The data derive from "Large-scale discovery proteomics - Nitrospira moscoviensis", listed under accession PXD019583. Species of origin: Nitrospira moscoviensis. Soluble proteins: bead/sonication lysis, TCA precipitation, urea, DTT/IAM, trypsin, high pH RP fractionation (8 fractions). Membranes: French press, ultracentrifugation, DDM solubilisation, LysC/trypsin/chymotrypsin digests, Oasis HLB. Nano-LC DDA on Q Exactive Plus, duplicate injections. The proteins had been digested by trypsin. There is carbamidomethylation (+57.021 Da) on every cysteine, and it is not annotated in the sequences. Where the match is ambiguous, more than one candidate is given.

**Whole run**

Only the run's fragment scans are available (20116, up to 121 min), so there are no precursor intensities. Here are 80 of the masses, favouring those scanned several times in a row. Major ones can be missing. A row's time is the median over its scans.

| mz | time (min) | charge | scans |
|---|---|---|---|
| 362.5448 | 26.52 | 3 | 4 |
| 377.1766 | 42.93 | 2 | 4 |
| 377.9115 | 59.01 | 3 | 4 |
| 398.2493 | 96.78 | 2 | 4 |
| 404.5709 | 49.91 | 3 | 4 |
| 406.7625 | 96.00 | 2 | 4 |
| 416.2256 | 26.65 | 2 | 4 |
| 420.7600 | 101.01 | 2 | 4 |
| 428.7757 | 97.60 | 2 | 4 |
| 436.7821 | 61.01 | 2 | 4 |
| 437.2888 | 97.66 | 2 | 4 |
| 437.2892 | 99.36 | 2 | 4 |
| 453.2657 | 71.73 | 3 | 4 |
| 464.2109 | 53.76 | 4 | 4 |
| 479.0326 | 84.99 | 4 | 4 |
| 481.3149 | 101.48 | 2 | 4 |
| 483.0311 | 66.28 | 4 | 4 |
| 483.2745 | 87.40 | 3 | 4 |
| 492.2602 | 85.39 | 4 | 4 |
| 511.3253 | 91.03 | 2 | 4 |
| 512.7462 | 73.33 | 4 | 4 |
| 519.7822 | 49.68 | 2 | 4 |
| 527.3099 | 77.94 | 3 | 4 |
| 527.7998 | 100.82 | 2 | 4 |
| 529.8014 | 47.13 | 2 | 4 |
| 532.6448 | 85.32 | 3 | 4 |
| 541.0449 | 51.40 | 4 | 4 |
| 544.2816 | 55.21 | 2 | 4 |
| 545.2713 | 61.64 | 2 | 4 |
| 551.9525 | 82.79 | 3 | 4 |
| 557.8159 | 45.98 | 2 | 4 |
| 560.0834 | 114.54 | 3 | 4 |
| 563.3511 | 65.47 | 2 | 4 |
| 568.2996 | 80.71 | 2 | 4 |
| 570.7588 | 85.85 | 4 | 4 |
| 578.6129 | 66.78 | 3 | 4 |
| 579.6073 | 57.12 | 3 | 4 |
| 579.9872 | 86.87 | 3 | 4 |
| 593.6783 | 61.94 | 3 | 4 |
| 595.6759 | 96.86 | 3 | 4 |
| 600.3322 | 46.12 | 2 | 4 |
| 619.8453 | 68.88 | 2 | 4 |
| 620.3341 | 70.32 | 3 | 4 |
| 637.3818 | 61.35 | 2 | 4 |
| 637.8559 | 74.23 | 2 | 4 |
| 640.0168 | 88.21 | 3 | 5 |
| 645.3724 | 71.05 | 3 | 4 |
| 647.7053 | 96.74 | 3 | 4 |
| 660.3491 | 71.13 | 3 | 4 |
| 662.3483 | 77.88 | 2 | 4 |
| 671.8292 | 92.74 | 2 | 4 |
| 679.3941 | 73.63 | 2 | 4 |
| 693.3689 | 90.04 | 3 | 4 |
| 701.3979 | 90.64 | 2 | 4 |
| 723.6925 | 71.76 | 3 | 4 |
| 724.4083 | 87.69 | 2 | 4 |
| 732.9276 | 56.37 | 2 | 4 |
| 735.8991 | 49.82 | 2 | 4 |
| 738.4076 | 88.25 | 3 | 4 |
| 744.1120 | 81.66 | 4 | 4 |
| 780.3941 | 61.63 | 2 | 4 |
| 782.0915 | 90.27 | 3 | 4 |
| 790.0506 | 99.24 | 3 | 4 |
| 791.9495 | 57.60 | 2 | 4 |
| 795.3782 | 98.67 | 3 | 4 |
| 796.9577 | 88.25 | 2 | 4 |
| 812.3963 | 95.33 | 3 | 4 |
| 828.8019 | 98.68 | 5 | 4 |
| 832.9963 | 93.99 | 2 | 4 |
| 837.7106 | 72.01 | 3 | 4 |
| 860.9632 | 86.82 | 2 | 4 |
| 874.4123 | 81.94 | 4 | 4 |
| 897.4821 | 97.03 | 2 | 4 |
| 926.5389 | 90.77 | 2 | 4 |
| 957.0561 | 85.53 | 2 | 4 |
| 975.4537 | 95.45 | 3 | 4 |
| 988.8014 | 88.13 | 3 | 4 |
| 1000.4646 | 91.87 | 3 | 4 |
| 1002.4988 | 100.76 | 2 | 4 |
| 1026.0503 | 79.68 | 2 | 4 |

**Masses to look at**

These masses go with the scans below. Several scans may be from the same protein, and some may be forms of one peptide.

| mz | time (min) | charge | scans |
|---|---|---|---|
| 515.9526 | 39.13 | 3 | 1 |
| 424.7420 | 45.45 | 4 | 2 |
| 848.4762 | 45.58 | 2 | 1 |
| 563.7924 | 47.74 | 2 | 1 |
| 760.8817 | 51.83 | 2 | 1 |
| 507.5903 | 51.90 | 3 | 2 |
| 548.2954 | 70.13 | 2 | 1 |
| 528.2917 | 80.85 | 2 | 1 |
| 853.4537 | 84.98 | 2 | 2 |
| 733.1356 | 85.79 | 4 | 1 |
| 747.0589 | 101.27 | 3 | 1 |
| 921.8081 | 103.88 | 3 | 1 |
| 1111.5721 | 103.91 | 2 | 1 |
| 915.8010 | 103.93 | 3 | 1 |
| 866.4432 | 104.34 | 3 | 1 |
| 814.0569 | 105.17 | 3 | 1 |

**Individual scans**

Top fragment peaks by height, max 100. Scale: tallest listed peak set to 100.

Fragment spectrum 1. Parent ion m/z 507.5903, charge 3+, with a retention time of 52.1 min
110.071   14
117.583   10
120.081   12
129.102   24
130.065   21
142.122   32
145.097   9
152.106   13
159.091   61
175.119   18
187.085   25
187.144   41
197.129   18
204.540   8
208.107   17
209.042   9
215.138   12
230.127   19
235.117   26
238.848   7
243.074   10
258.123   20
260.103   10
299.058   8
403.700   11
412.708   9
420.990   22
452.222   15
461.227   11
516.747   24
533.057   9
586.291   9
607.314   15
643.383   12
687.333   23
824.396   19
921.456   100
Annotation:
m/z 175.119: y1
m/z 586.291: y4
m/z 687.333: y5
m/z 824.396: y6
m/z 412.708: y6++
m/z 921.456: y7
m/z 461.227: y7++
m/z 215.138: b2
m/z 403.700: y6-H2O++
m/z 452.222: y7-H2O++
m/z 516.747: y8-NH3++
m/z 197.129: b2-H2O
m/z 187.144: a2
m/z 230.127: AW-CO internal
m/z 235.117: PH internal
m/z 258.123: AW internal
m/z 110.071: imm(H)
m/z 120.081: imm(F)
m/z 159.091: imm(W)
Putative peptide: LTAWQPHTFYTR, 99%

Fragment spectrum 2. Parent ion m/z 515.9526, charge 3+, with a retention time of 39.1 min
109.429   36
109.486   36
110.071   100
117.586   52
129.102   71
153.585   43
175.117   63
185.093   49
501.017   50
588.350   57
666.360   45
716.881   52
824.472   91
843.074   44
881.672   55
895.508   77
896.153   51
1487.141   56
Annotation:
m/z 175.117: y1
m/z 588.350: y6
m/z 824.472: y8
m/z 895.508: y9
m/z 666.360: y13++
m/z 716.881: y14++
m/z 110.071: imm(H)
Putative peptide: ITDALHAHVAALASR, 90%

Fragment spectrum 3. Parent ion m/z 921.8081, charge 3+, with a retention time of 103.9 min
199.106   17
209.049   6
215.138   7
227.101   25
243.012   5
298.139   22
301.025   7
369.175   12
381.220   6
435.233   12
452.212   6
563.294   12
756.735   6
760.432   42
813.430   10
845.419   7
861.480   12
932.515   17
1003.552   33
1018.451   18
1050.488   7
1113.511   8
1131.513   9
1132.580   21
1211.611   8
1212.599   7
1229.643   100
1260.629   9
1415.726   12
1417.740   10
Annotation:
m/z 760.432: y6
m/z 861.480: y7
m/z 932.515: y8
m/z 1003.552: y9
m/z 1229.643: y11
m/z 1415.726: y12
m/z 215.138: b2
m/z 199.106: TP internal
m/z 227.101: PE internal
m/z 298.139: PEA internal
m/z 369.175: PEAA internal
Putative peptide: LTDQLGSGM[+15.9949]DLVVWPEAATPFVLER isolated at M+3, 55%; alternatively LTDQLGSGMDLVVW[+15.9949]PEAATPFVLER isolated at M+3, 35%
The fragments leave the site open.

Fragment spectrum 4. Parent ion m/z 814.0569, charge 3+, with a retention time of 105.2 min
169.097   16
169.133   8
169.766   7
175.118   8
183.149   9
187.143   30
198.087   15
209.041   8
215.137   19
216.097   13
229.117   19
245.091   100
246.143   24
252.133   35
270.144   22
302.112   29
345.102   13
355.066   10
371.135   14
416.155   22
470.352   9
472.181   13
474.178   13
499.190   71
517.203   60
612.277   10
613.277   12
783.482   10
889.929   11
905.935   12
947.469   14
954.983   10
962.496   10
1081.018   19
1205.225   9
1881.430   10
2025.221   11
Annotation: no assignments
Putative peptide: no confident match

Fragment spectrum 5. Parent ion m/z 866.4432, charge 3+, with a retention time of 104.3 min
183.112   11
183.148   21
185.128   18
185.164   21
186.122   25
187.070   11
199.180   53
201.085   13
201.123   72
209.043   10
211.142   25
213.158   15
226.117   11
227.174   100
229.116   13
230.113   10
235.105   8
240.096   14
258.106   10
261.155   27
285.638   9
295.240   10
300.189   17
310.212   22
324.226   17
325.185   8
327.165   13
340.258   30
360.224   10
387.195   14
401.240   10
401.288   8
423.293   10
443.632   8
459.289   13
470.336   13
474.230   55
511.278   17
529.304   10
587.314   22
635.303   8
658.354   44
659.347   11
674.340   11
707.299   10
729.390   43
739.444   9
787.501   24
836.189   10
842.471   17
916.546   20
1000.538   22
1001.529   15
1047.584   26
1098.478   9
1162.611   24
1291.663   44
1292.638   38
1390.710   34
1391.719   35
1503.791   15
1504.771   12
Annotation:
m/z 387.195: y3
m/z 474.230: y4
m/z 587.314: y5
m/z 658.354: y6
m/z 729.390: y7
m/z 842.471: y8
m/z 1000.538: y10
m/z 201.123: b2
m/z 300.189: b3
m/z 401.240: b4
m/z 529.304: b5
m/z 739.444: b7
m/z 183.112: b2-H2O
m/z 511.278: b5-H2O
m/z 324.226: PIL internal
m/z 327.165: TQP internal
Putative peptide: SLVTQPILYGFDFDGTLAALSPDR isolated at M+1, 99%

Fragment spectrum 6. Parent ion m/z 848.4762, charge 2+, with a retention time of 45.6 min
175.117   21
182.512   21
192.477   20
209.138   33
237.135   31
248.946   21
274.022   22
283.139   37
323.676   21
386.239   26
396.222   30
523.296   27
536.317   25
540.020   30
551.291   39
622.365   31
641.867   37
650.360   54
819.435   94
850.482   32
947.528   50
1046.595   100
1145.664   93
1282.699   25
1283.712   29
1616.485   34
Annotation:
m/z 175.117: y1
m/z 536.317: y4
m/z 819.435: y7
m/z 947.528: y8
m/z 1046.595: y9
m/z 1145.664: y10
m/z 641.867: y11++
m/z 551.291: b6
m/z 650.360: b7
m/z 283.139: b4-H2O
m/z 396.222: b5-H2O
m/z 523.296: a6
m/z 622.365: a7
m/z 209.138: HV-CO internal
m/z 237.135: HV internal
Putative peptide: AGATIHVVKPGETLFR, 90%

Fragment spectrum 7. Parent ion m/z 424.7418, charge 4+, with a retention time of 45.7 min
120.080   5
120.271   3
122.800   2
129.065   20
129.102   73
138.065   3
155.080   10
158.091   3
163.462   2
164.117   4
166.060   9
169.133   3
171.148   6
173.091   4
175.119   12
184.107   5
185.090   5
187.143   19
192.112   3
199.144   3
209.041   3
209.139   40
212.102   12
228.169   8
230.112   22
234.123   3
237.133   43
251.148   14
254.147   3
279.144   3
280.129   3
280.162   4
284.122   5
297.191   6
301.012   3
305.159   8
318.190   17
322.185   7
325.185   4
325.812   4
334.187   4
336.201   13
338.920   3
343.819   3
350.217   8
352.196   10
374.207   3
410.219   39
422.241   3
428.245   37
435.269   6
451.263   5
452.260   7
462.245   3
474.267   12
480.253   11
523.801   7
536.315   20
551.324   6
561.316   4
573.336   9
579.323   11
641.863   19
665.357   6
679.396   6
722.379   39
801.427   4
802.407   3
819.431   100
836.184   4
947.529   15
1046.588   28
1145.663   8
The same neutral mass as scan 6, at another charge and at about the same time. The peaks in common include that scan's y1, y4, y7, y8, y9, y10 and y11++.
Annotation:
m/z 175.119: y1
m/z 322.185: y2
m/z 435.269: y3
m/z 536.315: y4
m/z 665.357: y5
m/z 722.379: y6
m/z 819.431: y7
m/z 410.219: y7++
m/z 947.529: y8
m/z 474.267: y8++
m/z 1046.588: y9
m/z 523.801: y9++
m/z 1145.663: y10
m/z 573.336: y10++
m/z 641.863: y11++
m/z 428.245: y11+++
m/z 129.065: b2
m/z 158.091: y1-NH3
m/z 305.159: y2-NH3
m/z 801.427: y7-H2O
m/z 802.407: y7-NH3
m/z 155.080: PG internal
m/z 171.148: VV-CO internal
m/z 173.091: AT internal
m/z 199.144: VV internal
m/z 209.139: HV-CO internal
m/z 212.102: GAT-H2O internal
m/z 228.169: VK internal
m/z 230.112: GAT internal
m/z 237.133: HV internal
m/z 251.148: IH internal
m/z 284.122: PGE internal
m/z 334.187: TIH-H2O internal
m/z 336.201: HVV internal
m/z 350.217: IHV internal
m/z 352.196: TIH internal
m/z 451.263: TIHV internal
m/z 120.080: imm(F)
Putative peptide: AGATIHVVKPGETLFR, 98%

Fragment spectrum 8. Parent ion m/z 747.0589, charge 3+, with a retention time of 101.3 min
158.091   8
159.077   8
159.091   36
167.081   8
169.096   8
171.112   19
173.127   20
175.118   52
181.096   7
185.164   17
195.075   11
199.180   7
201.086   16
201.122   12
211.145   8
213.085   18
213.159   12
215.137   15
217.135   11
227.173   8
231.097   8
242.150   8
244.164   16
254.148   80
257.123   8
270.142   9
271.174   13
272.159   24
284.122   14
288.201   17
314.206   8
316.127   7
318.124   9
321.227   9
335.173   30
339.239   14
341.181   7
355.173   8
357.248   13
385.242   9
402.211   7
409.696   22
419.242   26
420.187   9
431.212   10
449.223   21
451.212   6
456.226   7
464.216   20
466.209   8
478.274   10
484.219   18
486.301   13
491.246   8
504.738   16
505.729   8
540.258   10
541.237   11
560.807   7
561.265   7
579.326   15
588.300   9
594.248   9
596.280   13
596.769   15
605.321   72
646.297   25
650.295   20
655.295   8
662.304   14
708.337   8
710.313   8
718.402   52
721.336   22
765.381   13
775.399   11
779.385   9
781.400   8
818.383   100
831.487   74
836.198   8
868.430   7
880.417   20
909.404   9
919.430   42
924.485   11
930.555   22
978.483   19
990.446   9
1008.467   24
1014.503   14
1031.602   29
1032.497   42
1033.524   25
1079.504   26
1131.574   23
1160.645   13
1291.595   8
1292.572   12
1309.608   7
Annotation:
m/z 175.118: y1
m/z 288.201: y2
m/z 419.242: y3
m/z 605.321: y4
m/z 718.402: y5
m/z 831.487: y6
m/z 930.555: y7
m/z 1031.602: y8
m/z 1160.645: y9
m/z 978.483: y17++
m/z 171.112: b2
m/z 478.274: b5
m/z 579.326: b6
m/z 765.381: b8
m/z 880.417: b9
m/z 1008.467: b10
m/z 504.738: b10++
m/z 1079.504: b11
m/z 540.258: b11++
m/z 1309.608: b13
m/z 655.295: b13++
m/z 158.091: y1-NH3
m/z 271.174: y2-NH3
m/z 402.211: y3-NH3
m/z 588.300: y4-NH3
m/z 1291.595: b13-H2O
m/z 1292.572: b13-NH3
m/z 646.297: b13-H2O++
m/z 242.150: ALG internal
m/z 314.206: TVL internal
m/z 431.212: LWM internal
m/z 159.091: imm(W)
Putative peptide: VALGHTADDQAETVLLWMLR, 90%

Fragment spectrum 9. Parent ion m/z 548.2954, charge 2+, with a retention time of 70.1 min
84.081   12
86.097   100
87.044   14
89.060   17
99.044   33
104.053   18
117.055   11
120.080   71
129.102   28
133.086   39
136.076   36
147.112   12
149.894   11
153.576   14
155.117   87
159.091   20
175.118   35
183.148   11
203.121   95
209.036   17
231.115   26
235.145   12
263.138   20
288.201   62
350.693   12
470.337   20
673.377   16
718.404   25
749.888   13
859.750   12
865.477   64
Annotation:
m/z 175.118: y1
m/z 288.201: y2
m/z 718.404: y6
m/z 865.477: y7
m/z 231.115: b2
m/z 203.121: a2
m/z 86.097: imm(L/I)
m/z 104.053: imm(M)
m/z 120.080: imm(F)
Putative peptide: VMFTITDLR, 99%

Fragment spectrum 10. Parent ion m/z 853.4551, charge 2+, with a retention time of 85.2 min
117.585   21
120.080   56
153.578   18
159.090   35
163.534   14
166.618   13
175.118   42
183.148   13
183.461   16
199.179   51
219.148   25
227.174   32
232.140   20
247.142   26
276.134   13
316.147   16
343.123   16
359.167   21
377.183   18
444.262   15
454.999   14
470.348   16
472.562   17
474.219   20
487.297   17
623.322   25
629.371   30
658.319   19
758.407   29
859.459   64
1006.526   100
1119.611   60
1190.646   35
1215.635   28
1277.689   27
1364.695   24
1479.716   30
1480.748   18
Annotation:
m/z 175.118: y1
m/z 487.297: y4
m/z 629.371: y6
m/z 758.407: y7
m/z 859.459: y8
m/z 1006.526: y9
m/z 1119.611: y10
m/z 1190.646: y11
m/z 1277.689: y12
m/z 1364.695: y13
m/z 1479.716: y14
m/z 227.174: b2
m/z 199.179: a2
m/z 316.147: LDS internal
m/z 120.080: imm(F)
Putative peptide: ILDSSALFTEAALQAR, 99%

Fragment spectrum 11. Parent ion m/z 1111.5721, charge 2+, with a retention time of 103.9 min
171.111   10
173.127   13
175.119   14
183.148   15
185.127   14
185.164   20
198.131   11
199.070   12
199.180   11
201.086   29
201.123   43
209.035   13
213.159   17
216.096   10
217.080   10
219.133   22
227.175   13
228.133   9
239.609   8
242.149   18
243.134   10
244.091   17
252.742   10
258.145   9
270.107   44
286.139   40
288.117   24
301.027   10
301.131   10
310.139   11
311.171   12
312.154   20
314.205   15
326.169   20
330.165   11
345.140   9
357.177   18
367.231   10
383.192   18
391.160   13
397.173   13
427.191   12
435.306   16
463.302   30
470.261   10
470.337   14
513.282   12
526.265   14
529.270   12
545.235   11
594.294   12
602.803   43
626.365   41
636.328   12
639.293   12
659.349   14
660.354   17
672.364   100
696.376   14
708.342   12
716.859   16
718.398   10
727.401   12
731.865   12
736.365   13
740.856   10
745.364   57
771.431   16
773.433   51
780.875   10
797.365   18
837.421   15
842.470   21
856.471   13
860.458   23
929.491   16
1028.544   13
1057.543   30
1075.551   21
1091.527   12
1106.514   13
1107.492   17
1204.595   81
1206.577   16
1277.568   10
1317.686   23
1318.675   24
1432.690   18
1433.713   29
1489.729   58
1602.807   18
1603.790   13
Annotation: no assignments
Putative peptide: unassigned

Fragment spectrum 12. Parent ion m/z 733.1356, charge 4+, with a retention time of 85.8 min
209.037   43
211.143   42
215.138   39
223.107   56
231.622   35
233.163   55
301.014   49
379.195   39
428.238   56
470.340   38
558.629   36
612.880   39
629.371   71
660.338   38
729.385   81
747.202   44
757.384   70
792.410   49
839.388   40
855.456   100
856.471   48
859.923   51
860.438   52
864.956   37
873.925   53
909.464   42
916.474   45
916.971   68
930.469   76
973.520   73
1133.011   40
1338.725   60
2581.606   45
Annotation:
m/z 629.371: y6
m/z 855.456: y8
m/z 428.238: y8++
m/z 792.410: b13++
m/z 873.925: b14++
m/z 930.469: b15++
Putative peptide: FYSDRRPYLLNSAYLLTPEGQVLGR isolated at M+1, 60%; alternatively anything else, 40%

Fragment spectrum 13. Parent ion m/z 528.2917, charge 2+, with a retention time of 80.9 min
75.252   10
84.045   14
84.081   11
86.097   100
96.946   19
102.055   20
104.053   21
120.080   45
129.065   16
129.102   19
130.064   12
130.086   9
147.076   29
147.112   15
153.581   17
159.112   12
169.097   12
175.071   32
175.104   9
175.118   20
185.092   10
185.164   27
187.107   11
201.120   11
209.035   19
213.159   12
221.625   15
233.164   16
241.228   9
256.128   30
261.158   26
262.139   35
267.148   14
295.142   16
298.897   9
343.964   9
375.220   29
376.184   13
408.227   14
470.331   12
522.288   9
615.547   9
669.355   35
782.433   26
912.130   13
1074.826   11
Annotation:
m/z 147.112: y1
m/z 262.139: y2
m/z 375.220: y3
m/z 522.288: y4
m/z 669.355: y5
m/z 782.433: y6
m/z 175.071: b2
m/z 129.102: y1-H2O
m/z 130.086: y1-NH3
m/z 256.128: b3-H2O
m/z 147.076: a2
m/z 159.112: SV-CO internal
m/z 169.097: SV-H2O internal
m/z 185.164: VL-CO internal
m/z 187.107: SV internal
m/z 213.159: VL internal
m/z 233.164: LF-CO internal
m/z 261.158: LF internal
m/z 267.148: FF-CO internal
m/z 295.142: FF internal
m/z 376.184: FLD internal
m/z 408.227: LFF internal
m/z 84.081: imm(K-NH3)
m/z 86.097: imm(L/I)
m/z 120.080: imm(F)
Putative peptide: SSVLFFLDK, 99%

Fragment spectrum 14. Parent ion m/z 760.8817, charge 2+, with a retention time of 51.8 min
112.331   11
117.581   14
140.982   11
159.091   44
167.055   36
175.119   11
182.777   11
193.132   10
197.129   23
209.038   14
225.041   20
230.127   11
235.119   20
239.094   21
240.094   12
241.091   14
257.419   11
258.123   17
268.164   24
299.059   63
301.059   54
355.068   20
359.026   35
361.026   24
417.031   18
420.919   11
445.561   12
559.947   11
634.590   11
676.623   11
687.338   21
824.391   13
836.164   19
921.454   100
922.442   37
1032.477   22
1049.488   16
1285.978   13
Same neutral mass as scan 1, in a different charge state and at about the same time. Recurring here: scan 1's y1, y5, y6 and y7.
Annotation:
m/z 175.119: y1
m/z 687.338: y5
m/z 824.391: y6
m/z 921.454: y7
m/z 1032.477: y8-NH3
m/z 197.129: b2-H2O
m/z 268.164: b3-H2O
m/z 159.091: imm(W)
Putative peptide: LTAWQPHTFYTR, 90%

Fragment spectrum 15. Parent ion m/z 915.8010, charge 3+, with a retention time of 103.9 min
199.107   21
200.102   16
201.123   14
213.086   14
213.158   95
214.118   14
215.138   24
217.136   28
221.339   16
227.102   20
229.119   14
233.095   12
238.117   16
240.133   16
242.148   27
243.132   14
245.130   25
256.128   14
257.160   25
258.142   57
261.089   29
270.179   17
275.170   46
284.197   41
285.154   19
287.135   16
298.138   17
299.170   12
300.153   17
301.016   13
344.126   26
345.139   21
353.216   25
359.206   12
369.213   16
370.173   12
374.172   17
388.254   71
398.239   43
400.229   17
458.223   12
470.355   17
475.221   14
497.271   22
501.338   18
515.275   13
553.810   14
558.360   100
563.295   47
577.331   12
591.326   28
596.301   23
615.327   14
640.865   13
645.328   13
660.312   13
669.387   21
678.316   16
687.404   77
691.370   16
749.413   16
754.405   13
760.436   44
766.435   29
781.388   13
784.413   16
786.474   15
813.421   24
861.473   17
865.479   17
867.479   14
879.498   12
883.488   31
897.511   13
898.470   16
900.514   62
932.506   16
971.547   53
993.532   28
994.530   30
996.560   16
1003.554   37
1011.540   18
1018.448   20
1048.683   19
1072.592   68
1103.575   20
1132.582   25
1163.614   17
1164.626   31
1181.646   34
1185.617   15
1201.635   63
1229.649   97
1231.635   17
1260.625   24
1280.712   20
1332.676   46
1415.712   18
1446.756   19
Annotation:
m/z 760.436: y6
m/z 861.473: y7
m/z 932.506: y8
m/z 1003.554: y9
m/z 1132.582: y10
m/z 1229.649: y11
m/z 615.327: y11++
m/z 1415.712: y12
m/z 215.138: b2
m/z 458.223: b4
m/z 1018.448: b10
m/z 287.135: y2-NH3
Putative peptide: LTDQLGSGMDLVVWPEAATPFVLER isolated at M+1, 90%

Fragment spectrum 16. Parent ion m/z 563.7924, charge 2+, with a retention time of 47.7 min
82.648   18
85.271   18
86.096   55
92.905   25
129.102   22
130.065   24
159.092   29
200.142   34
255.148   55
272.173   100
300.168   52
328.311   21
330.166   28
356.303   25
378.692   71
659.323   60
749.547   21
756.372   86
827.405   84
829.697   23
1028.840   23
Annotation:
m/z 659.323: y6
m/z 330.166: y6++
m/z 756.372: y7
m/z 378.692: y7++
m/z 827.405: y8
m/z 300.168: b2
m/z 272.173: a2
m/z 86.096: imm(L/I)
m/z 159.092: imm(W)
Putative peptide: WLAPPGAMQR, 90%

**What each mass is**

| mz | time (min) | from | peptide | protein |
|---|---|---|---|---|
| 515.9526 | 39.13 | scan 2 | ITDALHAHVAALASR | AMP-dependent synthetase and ligase (A0A0K2GDX8) |
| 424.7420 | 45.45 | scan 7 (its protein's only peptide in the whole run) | AGATIHVVKPGETLFR | LysM domain-containing protein (A0A0K2GCW8) (rests on one peptide) |
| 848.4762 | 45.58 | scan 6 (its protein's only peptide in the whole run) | AGATIHVVKPGETLFR | LysM domain-containing protein (A0A0K2GCW8) (rests on one peptide) |
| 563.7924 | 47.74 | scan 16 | WLAPPGAMQR | AMP-dependent synthetase and ligase (A0A0K2GDX8) |
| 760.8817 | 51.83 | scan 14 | LTAWQPHTFYTR | lnt |
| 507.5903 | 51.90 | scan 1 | LTAWQPHTFYTR | lnt |
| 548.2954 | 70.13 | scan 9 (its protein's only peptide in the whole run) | VMFTITDLR | dnaG (rests on one peptide) |
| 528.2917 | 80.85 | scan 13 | SSVLFFLDK | lnt |
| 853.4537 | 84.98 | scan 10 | ILDSSALFTEAALQAR | lnt |
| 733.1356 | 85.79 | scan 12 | FYSDRRPYLLNSAYLLTPEGQVLGR isolated at M+1 (uncertain) | lnt, if the peptide is right |
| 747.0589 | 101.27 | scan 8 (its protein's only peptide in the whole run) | VALGHTADDQAETVLLWMLR | tilS (rests on one peptide) |
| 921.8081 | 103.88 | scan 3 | LTDQLGSGM[+15.9949]DLVVWPEAATPFVLER isolated at M+3 (site uncertain) | lnt |
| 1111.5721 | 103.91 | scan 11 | unassigned | - |
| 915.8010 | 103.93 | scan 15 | LTDQLGSGMDLVVWPEAATPFVLER isolated at M+1 | lnt |
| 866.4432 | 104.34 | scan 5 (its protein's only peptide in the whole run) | SLVTQPILYGFDFDGTLAALSPDR isolated at M+1 | Putative Trehalose-phosphatase (A0A0K2GD95) (rests on one peptide) |
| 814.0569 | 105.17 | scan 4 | unassigned | - |

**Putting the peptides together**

- Scans 1, 3, 10, 13, 14 and 15: 4 peptides of Apolipoprotein N-acyltransferase (lnt, A0A0K2GCV3). These scans cover residues 263-287, 356-364 and 473-500 of its 537 residues. Scan 12 may belong here too.
- Scans 2 and 16: 2 peptides of AMP-dependent synthetase and ligase (NITMOv2_2743, A0A0K2GDX8). These scans cover residues 676-685 and 878-892 of its 900 residues.